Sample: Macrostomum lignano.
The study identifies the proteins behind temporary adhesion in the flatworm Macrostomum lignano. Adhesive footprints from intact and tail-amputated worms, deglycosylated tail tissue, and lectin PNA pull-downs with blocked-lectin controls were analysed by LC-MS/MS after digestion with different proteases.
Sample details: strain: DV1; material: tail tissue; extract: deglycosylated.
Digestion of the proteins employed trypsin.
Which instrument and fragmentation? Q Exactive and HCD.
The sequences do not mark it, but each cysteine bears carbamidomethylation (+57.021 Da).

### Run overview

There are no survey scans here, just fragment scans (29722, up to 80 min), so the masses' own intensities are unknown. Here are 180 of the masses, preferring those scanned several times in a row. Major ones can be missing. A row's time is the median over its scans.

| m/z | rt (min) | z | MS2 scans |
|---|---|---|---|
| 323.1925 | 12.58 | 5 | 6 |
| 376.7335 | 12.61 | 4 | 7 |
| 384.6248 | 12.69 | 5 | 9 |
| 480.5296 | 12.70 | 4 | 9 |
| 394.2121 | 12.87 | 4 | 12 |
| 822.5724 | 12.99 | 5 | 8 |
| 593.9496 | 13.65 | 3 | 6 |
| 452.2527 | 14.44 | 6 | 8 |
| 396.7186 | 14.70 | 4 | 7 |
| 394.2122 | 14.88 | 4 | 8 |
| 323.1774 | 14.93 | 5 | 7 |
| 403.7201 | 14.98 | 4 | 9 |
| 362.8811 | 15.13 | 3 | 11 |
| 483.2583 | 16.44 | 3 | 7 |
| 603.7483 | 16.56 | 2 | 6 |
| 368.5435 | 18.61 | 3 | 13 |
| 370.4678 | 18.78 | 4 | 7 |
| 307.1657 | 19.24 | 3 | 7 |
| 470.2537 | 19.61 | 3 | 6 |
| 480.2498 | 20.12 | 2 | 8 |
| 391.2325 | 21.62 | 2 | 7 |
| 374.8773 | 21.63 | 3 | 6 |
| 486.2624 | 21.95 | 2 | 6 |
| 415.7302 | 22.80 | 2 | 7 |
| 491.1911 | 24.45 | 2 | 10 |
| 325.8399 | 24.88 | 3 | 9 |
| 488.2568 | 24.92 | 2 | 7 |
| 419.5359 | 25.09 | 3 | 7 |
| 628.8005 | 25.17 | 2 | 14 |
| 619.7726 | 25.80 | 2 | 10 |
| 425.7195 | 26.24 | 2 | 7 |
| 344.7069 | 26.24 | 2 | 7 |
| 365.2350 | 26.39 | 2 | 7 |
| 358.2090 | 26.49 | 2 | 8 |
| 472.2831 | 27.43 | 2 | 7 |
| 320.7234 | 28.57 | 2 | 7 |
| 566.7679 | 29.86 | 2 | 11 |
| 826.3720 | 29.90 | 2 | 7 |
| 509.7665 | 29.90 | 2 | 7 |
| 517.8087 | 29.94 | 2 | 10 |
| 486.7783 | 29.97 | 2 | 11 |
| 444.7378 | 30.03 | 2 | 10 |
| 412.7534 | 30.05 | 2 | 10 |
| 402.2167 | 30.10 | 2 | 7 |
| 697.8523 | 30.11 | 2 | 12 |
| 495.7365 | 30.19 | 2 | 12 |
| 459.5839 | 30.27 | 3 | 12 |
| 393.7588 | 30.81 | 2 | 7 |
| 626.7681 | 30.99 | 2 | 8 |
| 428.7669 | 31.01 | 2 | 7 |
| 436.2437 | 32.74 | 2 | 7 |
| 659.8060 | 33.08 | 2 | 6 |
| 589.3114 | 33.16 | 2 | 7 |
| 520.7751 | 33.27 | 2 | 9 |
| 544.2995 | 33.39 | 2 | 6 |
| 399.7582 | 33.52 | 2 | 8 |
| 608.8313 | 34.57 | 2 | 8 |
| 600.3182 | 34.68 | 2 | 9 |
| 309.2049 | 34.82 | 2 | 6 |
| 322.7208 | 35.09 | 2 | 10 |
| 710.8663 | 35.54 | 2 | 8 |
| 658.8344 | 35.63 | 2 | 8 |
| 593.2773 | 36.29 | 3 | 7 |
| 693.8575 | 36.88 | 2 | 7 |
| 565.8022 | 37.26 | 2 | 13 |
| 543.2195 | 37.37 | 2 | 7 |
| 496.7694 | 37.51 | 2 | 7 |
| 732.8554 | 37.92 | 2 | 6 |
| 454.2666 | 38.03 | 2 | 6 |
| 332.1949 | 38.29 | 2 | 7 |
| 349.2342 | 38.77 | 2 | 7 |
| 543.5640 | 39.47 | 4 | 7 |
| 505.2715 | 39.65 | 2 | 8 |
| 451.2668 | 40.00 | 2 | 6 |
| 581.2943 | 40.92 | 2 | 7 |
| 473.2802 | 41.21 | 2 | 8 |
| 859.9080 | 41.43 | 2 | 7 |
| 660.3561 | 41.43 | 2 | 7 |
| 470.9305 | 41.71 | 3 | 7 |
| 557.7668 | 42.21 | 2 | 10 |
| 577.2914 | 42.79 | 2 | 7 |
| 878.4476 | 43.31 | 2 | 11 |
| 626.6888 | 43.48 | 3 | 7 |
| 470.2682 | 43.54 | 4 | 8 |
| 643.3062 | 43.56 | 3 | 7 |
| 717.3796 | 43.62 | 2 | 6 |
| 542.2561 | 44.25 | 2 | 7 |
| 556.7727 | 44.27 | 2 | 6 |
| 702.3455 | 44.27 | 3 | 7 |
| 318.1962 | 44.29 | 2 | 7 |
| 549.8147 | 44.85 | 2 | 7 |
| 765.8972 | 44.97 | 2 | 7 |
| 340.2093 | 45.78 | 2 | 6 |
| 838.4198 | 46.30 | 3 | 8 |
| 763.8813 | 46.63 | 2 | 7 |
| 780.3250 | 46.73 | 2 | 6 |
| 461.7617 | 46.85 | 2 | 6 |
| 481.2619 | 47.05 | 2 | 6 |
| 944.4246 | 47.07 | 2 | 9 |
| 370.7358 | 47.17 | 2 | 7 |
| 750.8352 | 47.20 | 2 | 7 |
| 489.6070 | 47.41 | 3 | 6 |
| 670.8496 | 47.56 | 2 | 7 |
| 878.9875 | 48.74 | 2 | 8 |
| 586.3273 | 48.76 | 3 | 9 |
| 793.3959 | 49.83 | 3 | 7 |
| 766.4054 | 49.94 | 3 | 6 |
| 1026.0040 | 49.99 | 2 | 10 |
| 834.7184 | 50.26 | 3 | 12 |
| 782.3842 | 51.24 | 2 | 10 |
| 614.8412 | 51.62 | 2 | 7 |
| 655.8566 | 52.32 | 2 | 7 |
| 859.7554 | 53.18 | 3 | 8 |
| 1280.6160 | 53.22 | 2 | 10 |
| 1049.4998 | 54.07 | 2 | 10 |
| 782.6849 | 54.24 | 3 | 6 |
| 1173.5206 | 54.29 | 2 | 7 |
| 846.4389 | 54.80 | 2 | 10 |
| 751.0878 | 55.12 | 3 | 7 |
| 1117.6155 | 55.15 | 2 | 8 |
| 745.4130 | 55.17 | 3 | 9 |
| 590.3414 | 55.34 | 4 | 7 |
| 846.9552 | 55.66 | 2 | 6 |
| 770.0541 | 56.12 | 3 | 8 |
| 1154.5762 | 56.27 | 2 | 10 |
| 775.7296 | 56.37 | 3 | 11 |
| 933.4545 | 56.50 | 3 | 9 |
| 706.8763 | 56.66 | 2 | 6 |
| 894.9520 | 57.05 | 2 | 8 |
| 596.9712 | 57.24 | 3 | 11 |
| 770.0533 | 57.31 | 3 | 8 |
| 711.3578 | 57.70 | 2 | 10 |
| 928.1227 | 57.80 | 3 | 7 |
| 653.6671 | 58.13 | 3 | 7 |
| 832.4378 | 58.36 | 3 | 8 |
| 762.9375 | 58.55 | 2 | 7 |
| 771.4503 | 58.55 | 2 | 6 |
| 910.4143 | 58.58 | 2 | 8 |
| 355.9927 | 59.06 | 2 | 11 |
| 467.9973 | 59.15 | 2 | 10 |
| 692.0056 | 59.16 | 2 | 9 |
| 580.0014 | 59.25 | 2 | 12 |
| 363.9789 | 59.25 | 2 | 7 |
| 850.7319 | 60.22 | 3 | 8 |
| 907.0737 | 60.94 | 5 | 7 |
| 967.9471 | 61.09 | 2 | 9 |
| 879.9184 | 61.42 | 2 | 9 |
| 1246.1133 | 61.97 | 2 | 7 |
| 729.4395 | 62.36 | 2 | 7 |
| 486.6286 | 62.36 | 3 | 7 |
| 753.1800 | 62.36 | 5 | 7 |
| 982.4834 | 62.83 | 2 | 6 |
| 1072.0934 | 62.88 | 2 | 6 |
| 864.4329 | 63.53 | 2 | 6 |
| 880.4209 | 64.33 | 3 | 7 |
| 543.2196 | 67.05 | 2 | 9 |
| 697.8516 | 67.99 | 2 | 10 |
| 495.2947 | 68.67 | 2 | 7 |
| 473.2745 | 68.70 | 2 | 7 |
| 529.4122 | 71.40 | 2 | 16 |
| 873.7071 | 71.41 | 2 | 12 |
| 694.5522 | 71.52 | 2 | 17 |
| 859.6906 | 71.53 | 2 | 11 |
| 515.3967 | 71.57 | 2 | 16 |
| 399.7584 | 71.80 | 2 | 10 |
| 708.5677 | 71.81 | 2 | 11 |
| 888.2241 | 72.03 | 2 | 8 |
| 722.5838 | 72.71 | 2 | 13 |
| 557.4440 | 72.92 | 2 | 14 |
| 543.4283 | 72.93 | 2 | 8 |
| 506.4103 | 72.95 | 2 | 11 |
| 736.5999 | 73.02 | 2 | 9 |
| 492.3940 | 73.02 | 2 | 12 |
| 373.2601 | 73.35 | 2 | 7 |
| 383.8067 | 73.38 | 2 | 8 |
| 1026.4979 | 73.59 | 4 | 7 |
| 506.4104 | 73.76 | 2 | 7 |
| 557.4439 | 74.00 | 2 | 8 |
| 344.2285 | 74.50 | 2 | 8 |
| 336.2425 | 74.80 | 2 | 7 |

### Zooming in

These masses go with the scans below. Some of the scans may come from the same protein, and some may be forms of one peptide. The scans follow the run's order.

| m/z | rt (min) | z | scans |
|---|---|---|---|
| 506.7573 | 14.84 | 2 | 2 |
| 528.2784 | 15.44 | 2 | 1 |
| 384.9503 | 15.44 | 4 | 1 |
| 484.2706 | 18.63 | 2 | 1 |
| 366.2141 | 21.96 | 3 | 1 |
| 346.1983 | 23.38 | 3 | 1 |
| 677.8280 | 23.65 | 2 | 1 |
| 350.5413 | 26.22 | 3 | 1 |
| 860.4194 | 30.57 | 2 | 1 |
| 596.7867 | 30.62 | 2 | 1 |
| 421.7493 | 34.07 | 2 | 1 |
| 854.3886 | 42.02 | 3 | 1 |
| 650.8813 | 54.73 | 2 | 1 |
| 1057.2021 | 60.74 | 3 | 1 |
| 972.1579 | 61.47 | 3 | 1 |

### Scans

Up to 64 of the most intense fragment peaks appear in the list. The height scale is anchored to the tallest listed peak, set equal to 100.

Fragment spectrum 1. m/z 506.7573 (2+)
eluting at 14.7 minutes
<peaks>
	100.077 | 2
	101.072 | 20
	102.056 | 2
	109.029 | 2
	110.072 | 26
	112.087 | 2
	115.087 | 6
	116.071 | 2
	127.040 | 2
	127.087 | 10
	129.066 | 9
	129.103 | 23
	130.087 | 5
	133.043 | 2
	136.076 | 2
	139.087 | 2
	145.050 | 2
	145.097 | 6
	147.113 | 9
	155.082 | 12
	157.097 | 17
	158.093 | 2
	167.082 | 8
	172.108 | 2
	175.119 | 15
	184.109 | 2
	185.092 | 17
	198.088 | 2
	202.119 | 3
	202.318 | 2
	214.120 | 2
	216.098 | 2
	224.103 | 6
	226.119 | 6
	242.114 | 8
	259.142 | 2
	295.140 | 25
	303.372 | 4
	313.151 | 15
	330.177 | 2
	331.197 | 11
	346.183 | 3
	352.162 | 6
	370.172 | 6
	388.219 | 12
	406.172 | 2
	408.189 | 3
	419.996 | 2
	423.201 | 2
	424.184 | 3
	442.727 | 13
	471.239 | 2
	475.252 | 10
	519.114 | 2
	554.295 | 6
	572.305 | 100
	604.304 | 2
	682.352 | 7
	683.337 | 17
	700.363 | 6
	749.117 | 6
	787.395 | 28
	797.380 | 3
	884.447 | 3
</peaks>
Proposed peptide: AGPSQPSGPSK
P(correct): 99%
From: non-specific serine/threonine protein kinase (A0A1I8G1T6)
Annotation: 147.113 y1 | 331.197 y3 | 388.219 y4 | 475.252 y5 | 572.305 y6 | 700.363 y7 | 787.395 y8 | 884.447 y9 | 442.727 y9(2+) | 471.239 y10(2+) | 129.066 b2 | 226.119 b3 | 313.151 b4 | 129.103 y1-18 | 130.087 y1-17 | 554.295 y6-18 | 682.352 y7-18 | 683.337 y7-17 | 295.140 b4-18 | 423.201 b5-18 | 424.184 b5-17 | 101.072 a2 | 127.087 int(GP-28) | 155.082 int(GP) | 157.097 int(PS-28) | 167.082 int(PS-18) | 185.092 int(PS) | 198.088 int(SQ-18) | 216.098 int(SQ) | 224.103 int(GPS-18) | 242.114 int(GPS) | 370.172 int(GPSQ)

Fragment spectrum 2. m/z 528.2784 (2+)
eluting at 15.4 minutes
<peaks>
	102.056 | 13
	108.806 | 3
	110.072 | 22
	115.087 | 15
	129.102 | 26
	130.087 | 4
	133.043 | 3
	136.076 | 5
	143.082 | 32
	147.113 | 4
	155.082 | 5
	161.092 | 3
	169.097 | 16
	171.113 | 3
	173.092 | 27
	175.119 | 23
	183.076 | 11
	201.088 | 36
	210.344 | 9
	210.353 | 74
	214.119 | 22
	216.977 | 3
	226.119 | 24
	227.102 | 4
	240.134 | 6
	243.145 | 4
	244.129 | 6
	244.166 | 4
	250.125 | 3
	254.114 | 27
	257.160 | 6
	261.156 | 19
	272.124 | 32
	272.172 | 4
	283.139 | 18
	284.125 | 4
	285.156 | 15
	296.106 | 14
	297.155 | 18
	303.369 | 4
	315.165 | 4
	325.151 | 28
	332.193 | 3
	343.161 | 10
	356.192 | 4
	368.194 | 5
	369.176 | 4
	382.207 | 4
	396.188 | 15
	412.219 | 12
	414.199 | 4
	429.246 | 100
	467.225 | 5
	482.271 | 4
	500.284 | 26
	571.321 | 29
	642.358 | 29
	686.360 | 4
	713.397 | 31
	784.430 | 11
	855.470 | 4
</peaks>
Proposed peptide: EAAAAAAAPANK
P(correct): 99%
From: Lysine--tRNA ligase (BOX15_Mlig028107g1, A0A267ESI1)
Annotation: 147.113 y1 | 261.156 y2 | 332.193 y3 | 429.246 y4 | 500.284 y5 | 571.321 y6 | 642.358 y7 | 713.397 y8 | 784.430 y9 | 855.470 y10 | 201.088 b2 | 272.124 b3 | 343.161 b4 | 414.199 b5 | 129.102 y1-18 | 130.087 y1-17 | 243.145 y2-18 | 315.165 y3-17 | 412.219 y4-17 | 183.076 b2-18 | 254.114 b3-18 | 325.151 b4-18 | 396.188 b5-18 | 467.225 b6-18 | 102.056 a1 | 173.092 a2 | 244.129 a3 | 115.087 int(AA-28) | 143.082 int(AA) | 169.097 int(AP) | 214.119 int(AAA) | 240.134 int(AAP) | 283.139 int(PAN) | 285.156 int(AAAA)

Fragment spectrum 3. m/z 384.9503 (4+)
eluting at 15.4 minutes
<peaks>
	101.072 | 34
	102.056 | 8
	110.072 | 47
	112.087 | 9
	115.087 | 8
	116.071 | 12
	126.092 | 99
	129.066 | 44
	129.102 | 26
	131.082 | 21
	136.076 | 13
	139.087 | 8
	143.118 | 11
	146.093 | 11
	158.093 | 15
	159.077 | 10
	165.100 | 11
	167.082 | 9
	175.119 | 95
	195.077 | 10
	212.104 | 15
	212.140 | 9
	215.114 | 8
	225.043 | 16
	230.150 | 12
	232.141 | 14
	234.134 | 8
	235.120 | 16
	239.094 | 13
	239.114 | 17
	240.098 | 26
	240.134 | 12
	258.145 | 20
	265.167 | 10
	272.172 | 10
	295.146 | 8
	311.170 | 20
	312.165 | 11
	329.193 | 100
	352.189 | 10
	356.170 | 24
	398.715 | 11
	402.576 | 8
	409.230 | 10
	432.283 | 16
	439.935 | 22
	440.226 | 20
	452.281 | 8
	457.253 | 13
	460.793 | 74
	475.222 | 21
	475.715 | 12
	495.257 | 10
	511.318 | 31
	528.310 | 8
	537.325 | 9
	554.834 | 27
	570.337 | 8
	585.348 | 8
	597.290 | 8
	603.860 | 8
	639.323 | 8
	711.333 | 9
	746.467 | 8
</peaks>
Proposed peptide: QQPPHQHNLQPGR
P(correct): 90%
From: SH3 domain-containing protein (BOX15_Mlig011590g2, A0A267F138)
Annotation: 175.119 y1 | 232.141 y2 | 329.193 y3 | 165.100 y3(2+) | 457.253 y4 | 570.337 y5 | 158.093 y1-17 | 215.114 y2-17 | 312.165 y3-17 | 440.226 y4-17 | 239.114 b2-18 | 240.098 b2-17 | 475.222 b8-18(2+) | 475.715 b8-17(2+) | 101.072 a1 | 597.290 int(PPHQH) | 711.333 int(PPHQHN) | 110.072 imm(H) | 112.087 imm(R-17)

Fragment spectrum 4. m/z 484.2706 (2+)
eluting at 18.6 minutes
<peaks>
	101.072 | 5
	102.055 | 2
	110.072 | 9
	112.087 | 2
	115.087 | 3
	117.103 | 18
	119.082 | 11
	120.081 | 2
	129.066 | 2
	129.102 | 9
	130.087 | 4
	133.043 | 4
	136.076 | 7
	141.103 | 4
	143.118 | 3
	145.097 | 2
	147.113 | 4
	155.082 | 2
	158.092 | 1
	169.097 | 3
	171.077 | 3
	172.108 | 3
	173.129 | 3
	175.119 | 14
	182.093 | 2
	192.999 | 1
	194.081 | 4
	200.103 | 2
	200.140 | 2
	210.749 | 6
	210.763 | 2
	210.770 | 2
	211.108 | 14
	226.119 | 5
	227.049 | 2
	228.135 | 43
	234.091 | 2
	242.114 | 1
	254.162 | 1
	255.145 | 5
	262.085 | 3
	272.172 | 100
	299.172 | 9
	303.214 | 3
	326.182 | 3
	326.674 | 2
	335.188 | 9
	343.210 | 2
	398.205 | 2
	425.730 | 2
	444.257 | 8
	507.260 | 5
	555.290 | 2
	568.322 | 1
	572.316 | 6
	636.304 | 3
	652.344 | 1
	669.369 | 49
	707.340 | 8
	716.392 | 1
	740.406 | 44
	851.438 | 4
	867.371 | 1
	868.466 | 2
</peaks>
Proposed peptide: VQAPQTAPR
P(correct): 99%
From: non-specific serine/threonine protein kinase (A0A1I8G1T6)
Annotation: 175.119 y1 | 272.172 y2 | 343.210 y3 | 444.257 y4 | 572.316 y5 | 669.369 y6 | 335.188 y6(2+) | 740.406 y7 | 868.466 y8 | 228.135 b2 | 299.172 b3 | 158.092 y1-17 | 254.162 y2-18 | 255.145 y2-17 | 326.182 y3-17 | 555.290 y5-17 | 652.344 y6-17 | 326.674 y6-17(2+) | 851.438 y8-17 | 425.730 y8-18(2+) | 211.108 b2-17 | 507.260 b5-17 | 200.140 a2 | 141.103 int(AP-28) | 169.097 int(AP) | 172.108 int(QA-28) | 200.103 int(QA) | 226.119 int(PQ) | 398.205 int(APQT) | 101.072 imm(Q) | 112.087 imm(R-17)

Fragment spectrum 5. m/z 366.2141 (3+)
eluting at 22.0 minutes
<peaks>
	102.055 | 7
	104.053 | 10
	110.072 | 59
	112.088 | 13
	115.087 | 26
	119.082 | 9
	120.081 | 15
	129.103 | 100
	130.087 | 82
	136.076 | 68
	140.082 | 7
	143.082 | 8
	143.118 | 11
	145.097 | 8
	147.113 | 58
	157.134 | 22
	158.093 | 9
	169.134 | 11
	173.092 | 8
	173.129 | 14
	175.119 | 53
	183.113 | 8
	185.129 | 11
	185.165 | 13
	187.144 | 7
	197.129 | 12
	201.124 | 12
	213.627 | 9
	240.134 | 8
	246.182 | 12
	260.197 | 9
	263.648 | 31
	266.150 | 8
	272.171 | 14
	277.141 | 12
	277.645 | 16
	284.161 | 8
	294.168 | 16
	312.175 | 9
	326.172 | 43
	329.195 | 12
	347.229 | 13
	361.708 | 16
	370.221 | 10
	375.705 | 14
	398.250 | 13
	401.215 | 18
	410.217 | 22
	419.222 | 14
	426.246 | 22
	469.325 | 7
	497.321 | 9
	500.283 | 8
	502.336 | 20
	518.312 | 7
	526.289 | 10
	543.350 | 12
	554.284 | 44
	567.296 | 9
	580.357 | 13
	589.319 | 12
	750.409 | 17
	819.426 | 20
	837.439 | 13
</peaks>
Proposed peptide: HRPYPVSIK
P(correct): 99%
From: non-specific serine/threonine protein kinase (A0A1I8G1T6)
Annotation: 147.113 y1 | 260.197 y2 | 347.229 y3 | 543.350 y5 | 294.168 b2 | 554.284 b4 | 277.645 b4(2+) | 326.172 b5(2+) | 750.409 b6 | 375.705 b6(2+) | 837.439 b7 | 419.222 b7(2+) | 129.103 y1-18 | 130.087 y1-17 | 277.141 b2-17 | 819.426 b7-18 | 410.217 b7-18(2+) | 526.289 a4 | 169.134 int(PV-28) | 173.129 int(SI-28) | 183.113 int(SI-18) | 197.129 int(PV) | 201.124 int(SI) | 266.150 int(PVS-18) | 284.161 int(PVS) | 110.072 imm(H) | 112.088 imm(R-17) | 136.076 imm(Y)

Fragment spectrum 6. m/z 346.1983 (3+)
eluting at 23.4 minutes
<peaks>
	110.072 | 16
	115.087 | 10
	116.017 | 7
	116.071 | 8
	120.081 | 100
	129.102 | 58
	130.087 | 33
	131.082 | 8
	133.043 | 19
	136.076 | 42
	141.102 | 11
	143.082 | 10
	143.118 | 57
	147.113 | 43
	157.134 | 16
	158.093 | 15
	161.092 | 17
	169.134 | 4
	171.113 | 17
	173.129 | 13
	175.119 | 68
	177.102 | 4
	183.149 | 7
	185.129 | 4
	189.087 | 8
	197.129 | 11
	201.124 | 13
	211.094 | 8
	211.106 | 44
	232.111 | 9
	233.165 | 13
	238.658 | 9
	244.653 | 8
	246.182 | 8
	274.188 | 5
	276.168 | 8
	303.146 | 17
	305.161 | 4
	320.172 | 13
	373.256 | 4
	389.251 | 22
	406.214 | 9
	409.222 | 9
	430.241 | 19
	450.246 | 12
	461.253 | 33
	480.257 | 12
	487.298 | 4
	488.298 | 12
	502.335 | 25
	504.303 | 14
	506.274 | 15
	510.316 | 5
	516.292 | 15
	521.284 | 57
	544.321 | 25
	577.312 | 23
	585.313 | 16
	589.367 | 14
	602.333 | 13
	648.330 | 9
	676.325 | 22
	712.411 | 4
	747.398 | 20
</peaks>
Proposed peptide: not identified

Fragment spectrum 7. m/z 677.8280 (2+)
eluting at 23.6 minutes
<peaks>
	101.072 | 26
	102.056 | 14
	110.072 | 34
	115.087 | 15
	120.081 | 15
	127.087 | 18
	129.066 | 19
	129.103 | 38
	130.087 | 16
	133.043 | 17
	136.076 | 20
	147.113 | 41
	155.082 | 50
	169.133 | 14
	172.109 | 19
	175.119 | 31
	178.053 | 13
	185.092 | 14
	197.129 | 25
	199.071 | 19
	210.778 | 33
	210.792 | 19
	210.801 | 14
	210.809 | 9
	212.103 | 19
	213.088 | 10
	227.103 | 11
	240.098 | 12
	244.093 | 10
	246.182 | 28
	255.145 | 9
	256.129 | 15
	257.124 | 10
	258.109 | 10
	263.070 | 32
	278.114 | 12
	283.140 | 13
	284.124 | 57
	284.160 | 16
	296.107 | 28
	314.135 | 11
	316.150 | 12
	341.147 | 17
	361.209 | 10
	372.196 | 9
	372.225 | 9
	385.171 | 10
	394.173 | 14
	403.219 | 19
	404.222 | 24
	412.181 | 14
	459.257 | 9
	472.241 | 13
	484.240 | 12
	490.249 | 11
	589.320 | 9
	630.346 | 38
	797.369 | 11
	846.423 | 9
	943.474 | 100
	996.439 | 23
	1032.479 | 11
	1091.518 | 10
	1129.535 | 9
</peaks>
Proposed peptide: AGPGEPSEPTDAVK
P(correct): 98%
From: non-specific serine/threonine protein kinase (A0A1I8G1T6)
Annotation: 147.113 y1 | 246.182 y2 | 630.346 y6 | 846.423 y8 | 943.474 y9 | 472.241 y9(2+) | 1129.535 y11 | 129.066 b2 | 283.140 b4 | 412.181 b5 | 129.103 y1-18 | 130.087 y1-17 | 394.173 b5-18 | 101.072 a2 | 255.145 a4 | 212.103 int(GPG) | 284.124 int(PGE) | 314.135 int(EPS) | 341.147 int(GPGE) | 385.171 int(PTDA) | 484.240 int(PTDAV) | 102.056 imm(E)

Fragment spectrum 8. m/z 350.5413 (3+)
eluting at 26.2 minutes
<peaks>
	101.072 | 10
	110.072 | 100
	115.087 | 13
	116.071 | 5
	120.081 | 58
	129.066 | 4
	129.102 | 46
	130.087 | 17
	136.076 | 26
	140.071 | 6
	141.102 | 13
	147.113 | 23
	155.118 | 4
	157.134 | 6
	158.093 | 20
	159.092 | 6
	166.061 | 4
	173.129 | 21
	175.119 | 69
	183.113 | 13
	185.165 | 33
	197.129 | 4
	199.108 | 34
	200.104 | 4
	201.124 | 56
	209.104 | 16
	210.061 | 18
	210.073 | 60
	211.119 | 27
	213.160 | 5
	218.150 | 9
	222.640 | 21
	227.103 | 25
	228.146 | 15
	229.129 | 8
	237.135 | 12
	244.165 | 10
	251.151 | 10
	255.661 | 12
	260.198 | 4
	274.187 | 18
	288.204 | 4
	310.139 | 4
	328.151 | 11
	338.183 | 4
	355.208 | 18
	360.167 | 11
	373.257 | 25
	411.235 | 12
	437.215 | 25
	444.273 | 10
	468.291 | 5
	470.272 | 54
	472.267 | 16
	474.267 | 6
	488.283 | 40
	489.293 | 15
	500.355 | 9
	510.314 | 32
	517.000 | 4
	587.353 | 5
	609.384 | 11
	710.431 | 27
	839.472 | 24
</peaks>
Proposed peptide: LPETVHVVR
P(correct): 99%
From: non-specific serine/threonine protein kinase (A0A1I8G1T6)
Annotation: 175.119 y1 | 274.187 y2 | 373.257 y3 | 510.314 y4 | 255.661 y4(2+) | 609.384 y5 | 710.431 y6 | 839.472 y7 | 158.093 y1-17 | 411.235 y7-18(2+) | 310.139 int(PET-18) | 328.151 int(PET) | 338.183 int(TVH) | 110.072 imm(H)

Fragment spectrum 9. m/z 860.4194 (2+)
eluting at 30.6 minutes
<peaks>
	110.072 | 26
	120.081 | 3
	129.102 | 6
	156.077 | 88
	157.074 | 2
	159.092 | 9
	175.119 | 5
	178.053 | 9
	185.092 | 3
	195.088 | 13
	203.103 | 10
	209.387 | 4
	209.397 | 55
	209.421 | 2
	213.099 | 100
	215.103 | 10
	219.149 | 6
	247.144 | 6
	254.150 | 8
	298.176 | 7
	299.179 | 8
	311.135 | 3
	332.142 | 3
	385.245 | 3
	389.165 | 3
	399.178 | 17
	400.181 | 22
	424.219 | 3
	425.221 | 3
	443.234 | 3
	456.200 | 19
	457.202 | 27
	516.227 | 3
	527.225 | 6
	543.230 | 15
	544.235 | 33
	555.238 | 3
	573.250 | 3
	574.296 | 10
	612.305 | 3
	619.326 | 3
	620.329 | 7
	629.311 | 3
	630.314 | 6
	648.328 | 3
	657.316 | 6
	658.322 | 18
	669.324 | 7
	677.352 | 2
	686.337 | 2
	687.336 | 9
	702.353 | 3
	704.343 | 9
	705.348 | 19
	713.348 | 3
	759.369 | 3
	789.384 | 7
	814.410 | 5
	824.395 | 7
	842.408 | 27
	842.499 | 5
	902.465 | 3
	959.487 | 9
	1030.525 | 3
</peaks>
Proposed peptide: VFAENEAGLSQPSGASR
P(correct): 90%
From: non-specific serine/threonine protein kinase (A0A1I8G1T6)
Annotation: 175.119 y1 | 574.296 y6 | 702.353 y7 | 789.384 y8 | 902.465 y9 | 959.487 y10 | 1030.525 y11 | 247.144 b2 | 544.235 b5-17 | 219.149 a2 | 120.081 imm(F)

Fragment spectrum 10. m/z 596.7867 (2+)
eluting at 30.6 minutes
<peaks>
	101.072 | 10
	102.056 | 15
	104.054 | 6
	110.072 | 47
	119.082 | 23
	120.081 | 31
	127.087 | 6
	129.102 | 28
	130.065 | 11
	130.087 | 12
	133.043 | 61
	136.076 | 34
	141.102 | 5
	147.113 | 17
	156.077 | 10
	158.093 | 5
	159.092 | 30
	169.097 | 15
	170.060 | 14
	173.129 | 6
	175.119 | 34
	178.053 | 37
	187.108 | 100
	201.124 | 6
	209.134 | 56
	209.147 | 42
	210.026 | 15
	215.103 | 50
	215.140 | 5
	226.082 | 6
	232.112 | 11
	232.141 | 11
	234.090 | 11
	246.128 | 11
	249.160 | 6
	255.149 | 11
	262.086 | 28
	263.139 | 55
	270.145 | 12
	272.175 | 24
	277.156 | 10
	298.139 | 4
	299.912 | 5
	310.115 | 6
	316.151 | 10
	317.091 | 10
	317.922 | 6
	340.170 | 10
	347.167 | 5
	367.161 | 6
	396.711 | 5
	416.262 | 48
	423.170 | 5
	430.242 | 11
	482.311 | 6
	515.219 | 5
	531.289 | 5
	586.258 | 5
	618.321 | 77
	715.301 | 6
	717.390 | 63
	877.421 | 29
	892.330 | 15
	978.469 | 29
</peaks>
Proposed peptide: N(+0.98)VTCVSDGLAR
P(correct): 98%
From: Pacifastin domain-containing protein (BOX15_Mlig003398g1, A0A267F8N7)
Annotation: 175.119 y1 | 416.262 y4 | 531.289 y5 | 618.321 y6 | 717.390 y7 | 877.421 y8 | 978.469 y9 | 215.103 b2 | 316.151 b3 | 158.093 y1-17 | 298.139 b3-18 | 187.108 a2 | 133.043 imm(C(cam))

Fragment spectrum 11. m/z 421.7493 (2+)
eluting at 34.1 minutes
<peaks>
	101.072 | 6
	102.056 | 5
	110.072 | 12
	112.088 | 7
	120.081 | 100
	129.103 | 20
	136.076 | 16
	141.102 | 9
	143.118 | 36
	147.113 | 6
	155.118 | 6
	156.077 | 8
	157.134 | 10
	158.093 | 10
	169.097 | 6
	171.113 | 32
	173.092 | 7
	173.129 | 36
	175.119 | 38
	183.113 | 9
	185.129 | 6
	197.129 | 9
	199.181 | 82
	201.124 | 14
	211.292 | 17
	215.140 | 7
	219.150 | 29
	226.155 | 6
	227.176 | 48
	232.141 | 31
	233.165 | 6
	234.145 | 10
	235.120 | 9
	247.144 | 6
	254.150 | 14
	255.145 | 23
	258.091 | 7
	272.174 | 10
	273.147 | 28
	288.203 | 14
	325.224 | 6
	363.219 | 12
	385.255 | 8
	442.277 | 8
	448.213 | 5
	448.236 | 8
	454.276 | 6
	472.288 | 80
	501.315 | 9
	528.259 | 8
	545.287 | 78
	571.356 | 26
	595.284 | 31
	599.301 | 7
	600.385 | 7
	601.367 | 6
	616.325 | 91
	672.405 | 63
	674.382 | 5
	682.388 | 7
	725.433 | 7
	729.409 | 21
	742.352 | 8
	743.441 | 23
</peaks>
Proposed peptide: LLAPCLR
P(correct): 99%
From: Lysine--tRNA ligase (BOX15_Mlig028107g1, A0A267ESI1)
Annotation: 175.119 y1 | 288.203 y2 | 448.236 y3 | 545.287 y4 | 273.147 y4(2+) | 616.325 y5 | 729.409 y6 | 227.176 b2 | 158.093 y1-17 | 528.259 y4-17 | 599.301 y5-17 | 199.181 a2 | 112.088 imm(R-17)

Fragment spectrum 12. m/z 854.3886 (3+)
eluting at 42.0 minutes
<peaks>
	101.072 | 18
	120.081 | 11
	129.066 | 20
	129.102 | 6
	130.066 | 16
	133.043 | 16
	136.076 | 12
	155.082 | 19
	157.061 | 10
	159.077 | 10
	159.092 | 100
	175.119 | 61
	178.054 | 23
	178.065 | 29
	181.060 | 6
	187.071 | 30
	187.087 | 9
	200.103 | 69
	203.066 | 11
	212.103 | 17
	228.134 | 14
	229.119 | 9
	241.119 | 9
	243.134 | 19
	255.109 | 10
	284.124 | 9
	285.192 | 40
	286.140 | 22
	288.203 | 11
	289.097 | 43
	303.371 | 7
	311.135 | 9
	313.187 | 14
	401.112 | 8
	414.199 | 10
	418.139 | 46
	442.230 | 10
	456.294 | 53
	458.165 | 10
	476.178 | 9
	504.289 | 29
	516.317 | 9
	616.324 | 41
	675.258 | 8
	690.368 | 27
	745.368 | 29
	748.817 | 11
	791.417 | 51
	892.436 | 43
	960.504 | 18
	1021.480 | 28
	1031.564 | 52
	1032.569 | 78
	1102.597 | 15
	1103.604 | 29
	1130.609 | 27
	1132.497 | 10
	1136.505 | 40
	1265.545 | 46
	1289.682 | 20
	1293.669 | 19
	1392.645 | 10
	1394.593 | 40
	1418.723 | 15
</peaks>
Proposed peptide: QQSEEPRAGALEEDEFECPALR
P(correct): 90%
From: Pacifastin domain-containing protein (BOX15_Mlig003398g1, A0A267F8N7)
Annotation: 175.119 y1 | 288.203 y2 | 456.294 y4 | 616.324 y5 | 745.368 y6 | 892.436 y7 | 1021.480 y8 | 1136.505 y9 | 1265.545 y10 | 1394.593 y11 | 101.072 a1 | 200.103 int(AGA) | 313.187 int(AGAL) | 120.081 imm(F) | 133.043 imm(C(cam))
Likely co-fragmented peptide: DAVQYGLTDEVQQIK/2 at m/z 853.93, with 187.071 b2 | 286.140 b3 | 414.199 b4 | 516.317 y4 | 960.504 y8 | 1130.609 y10 | 1293.669 y11

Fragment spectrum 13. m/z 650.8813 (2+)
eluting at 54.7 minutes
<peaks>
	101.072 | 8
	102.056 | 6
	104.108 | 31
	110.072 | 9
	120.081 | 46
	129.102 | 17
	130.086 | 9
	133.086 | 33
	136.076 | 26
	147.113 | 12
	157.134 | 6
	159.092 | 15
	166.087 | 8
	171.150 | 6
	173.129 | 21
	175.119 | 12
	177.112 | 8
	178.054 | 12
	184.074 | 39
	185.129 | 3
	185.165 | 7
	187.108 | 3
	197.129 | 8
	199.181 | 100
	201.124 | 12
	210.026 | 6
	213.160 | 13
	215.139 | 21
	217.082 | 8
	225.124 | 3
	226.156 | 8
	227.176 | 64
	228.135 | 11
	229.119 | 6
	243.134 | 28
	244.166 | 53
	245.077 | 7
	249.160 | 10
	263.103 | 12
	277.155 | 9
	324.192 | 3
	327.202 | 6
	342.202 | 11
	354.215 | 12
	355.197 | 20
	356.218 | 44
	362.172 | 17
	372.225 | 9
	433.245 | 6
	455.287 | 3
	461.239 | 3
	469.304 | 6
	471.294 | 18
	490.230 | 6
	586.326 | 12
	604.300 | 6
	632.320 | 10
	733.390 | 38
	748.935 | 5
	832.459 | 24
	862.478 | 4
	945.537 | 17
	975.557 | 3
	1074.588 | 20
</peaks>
Proposed peptide: LLELVFDVQPK
P(correct): 99%
From: V-type proton ATPase subunit G (BOX15_Mlig008207g1, A0A267DRM6)
Annotation: 147.113 y1 | 244.166 y2 | 372.225 y3 | 471.294 y4 | 586.326 y5 | 733.390 y6 | 832.459 y7 | 945.537 y8 | 1074.588 y9 | 227.176 b2 | 356.218 b3 | 469.304 b4 | 129.102 y1-18 | 130.086 y1-17 | 226.156 y2-18 | 354.215 y3-18 | 355.197 y3-17 | 199.181 a2 | 185.165 int(LV-28) | 213.160 int(LV) | 215.139 int(LE-28) | 225.124 int(LE-18) | 228.135 int(VQ) | 243.134 int(LE) | 263.103 int(FD) | 324.192 int(ELV-18) | 342.202 int(ELV) | 362.172 int(VFD) | 455.287 int(LELV) | 461.239 int(VFDV) | 490.230 int(FDVQ) | 101.072 imm(Q) | 102.056 imm(E) | 120.081 imm(F)

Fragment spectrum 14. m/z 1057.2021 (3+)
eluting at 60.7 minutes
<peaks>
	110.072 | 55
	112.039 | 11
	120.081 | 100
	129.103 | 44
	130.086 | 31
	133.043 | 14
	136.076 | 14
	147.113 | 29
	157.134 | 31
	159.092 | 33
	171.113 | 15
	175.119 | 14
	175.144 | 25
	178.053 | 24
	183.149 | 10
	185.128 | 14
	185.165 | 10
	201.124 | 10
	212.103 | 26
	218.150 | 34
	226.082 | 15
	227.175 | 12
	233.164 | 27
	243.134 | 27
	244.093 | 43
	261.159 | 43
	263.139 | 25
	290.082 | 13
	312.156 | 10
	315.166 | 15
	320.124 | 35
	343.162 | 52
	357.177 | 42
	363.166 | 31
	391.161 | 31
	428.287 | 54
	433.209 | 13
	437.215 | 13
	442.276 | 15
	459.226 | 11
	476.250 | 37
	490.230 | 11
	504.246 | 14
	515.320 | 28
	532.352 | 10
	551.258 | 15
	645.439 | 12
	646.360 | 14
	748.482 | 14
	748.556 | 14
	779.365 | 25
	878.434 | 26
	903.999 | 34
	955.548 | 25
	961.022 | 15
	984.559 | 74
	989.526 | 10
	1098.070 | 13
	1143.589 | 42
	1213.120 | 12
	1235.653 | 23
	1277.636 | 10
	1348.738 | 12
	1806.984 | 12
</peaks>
Proposed peptide: LAGDFLETECINPTFLINHPQIMSPLAK
P(correct): 90%
From: Lysine--tRNA ligase (BOX15_Mlig028107g1, A0A267ESI1)
Annotation: 147.113 y1 | 218.150 y2 | 428.287 y4 | 515.320 y5 | 646.360 y6 | 984.559 y9 | 1235.653 y11 | 1348.738 y12 | 1806.984 y16 | 903.999 y16(2+) | 961.022 y17(2+) | 185.128 b2 | 357.177 b4 | 504.246 b5 | 129.103 y1-18 | 130.086 y1-17 | 201.124 y2-17 | 315.166 y6-17(2+) | 157.134 a2 | 476.250 a5 | 212.103 int(NP) | 227.175 int(LI) | 233.164 int(FL-28) | 243.134 int(LE) | 244.093 int(AGD) | 261.159 int(FL) | 290.082 int(EC) | 320.124 int(GDF) | 391.161 int(AGDF) | 433.209 int(GDFL) | 110.072 imm(H) | 120.081 imm(F) | 133.043 imm(C(cam))

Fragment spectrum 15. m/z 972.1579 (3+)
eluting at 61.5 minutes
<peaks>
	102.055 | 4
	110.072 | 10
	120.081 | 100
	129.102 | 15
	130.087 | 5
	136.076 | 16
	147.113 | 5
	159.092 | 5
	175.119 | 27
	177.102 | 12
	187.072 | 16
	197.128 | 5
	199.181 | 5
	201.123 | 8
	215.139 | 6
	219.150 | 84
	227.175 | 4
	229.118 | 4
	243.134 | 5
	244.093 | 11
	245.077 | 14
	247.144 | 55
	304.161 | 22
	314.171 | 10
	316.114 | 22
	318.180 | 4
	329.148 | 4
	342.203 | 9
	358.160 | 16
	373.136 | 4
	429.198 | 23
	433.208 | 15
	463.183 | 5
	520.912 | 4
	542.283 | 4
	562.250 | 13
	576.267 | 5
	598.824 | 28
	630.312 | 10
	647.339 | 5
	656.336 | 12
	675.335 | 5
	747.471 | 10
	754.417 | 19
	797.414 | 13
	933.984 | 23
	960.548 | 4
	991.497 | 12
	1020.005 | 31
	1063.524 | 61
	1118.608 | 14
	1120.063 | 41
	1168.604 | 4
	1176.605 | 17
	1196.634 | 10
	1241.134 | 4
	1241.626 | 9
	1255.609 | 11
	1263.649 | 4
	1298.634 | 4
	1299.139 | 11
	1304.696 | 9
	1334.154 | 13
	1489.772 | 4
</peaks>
Proposed peptide: FVADELLSGDAELLEDAATRPLGPEER with an M+1 precursor
P(correct): 99%
From: Bifunctional purine biosynthesis protein ATIC (BOX15_Mlig000420g2, A0A267DVT9)
Annotation: 175.119 y1 | 304.161 y2 | 797.414 y7 | 1196.634 y11 | 598.824 y11(2+) | 656.336 y12(2+) | 933.984 y17(2+) | 991.497 y18(2+) | 1020.005 y19(2+) | 1063.524 y20(2+) | 1120.063 y21(2+) | 1176.605 y22(2+) | 1298.634 y24(2+) | 1334.154 y25(2+) | 247.144 b2 | 318.180 b3 | 433.208 b4 | 562.250 b5 | 675.335 b6 | 1241.134 b24(2+) | 219.150 a2 | 647.339 a6 | 187.072 int(AD) | 199.181 int(LL-28) | 201.123 int(LS) | 215.139 int(EL-28) | 227.175 int(LL) | 243.134 int(EL) | 244.093 int(GDA) | 245.077 int(DE) | 314.171 int(AEL) | 316.114 int(ADE) | 358.160 int(DEL) | 373.136 int(GDAE) | 429.198 int(ADEL) | 102.055 imm(E) | 120.081 imm(F) | 1241.626 b24(2+) isotope | 1299.139 y24(2+) isotope

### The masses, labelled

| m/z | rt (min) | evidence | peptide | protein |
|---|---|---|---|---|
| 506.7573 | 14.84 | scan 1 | AGPSQPSGPSK | non-specific serine/threonine protein kinase (A0A1I8G1T6) |
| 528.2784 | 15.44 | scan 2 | EAAAAAAAPANK | Lysine--tRNA ligase (A0A267ESI1) |
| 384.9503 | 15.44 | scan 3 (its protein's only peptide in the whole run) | QQPPHQHNLQPGR | SH3 domain-containing protein (A0A267F138) (rests on one peptide) |
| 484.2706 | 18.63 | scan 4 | VQAPQTAPR | non-specific serine/threonine protein kinase (A0A1I8G1T6) |
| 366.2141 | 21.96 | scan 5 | HRPYPVSIK | non-specific serine/threonine protein kinase (A0A1I8G1T6) |
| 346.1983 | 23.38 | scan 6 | not assigned | - |
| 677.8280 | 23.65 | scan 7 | AGPGEPSEPTDAVK | non-specific serine/threonine protein kinase (A0A1I8G1T6) |
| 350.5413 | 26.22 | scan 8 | LPETVHVVR | non-specific serine/threonine protein kinase (A0A1I8G1T6) |
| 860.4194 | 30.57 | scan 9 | VFAENEAGLSQPSGASR | non-specific serine/threonine protein kinase (A0A1I8G1T6) |
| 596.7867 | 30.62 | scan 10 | N(+0.98)VTCVSDGLAR | Pacifastin domain-containing protein (A0A267F8N7) |
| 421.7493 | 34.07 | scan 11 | LLAPCLR | Lysine--tRNA ligase (A0A267ESI1) |
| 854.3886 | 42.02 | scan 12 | QQSEEPRAGALEEDEFECPALR | Pacifastin domain-containing protein (A0A267F8N7) |
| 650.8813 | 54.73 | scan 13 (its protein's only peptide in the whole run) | LLELVFDVQPK | V-type proton ATPase subunit G (A0A267DRM6) (rests on one peptide) |
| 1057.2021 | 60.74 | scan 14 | LAGDFLETECINPTFLINHPQIMSPLAK | Lysine--tRNA ligase (A0A267ESI1) |
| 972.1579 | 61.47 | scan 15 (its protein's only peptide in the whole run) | FVADELLSGDAELLEDAATRPLGPEER with an M+1 precursor | Bifunctional purine biosynthesis protein ATIC (A0A267DVT9) (rests on one peptide) |

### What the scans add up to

- Scans 1, 4, 5, 7, 8 and 9: 6 peptides of non-specific serine/threonine protein kinase (A0A1I8G1T6). These scans cover residues 214-222, 1066-1076, 1769-1791, 2788-2804 and 3142-3150 of its 4095 residues.
- Scans 2, 11 and 14: 3 peptides of Lysine--tRNA ligase (BOX15_Mlig028107g1, A0A267ESI1). These scans cover residues 71-82, 227-233 and 467-494 of its 615 residues.
- Scans 10 and 12: 2 peptides of Pacifastin domain-containing protein (BOX15_Mlig003398g1, A0A267F8N7). These scans cover residues 163-184 and 204-214 of its 322 residues.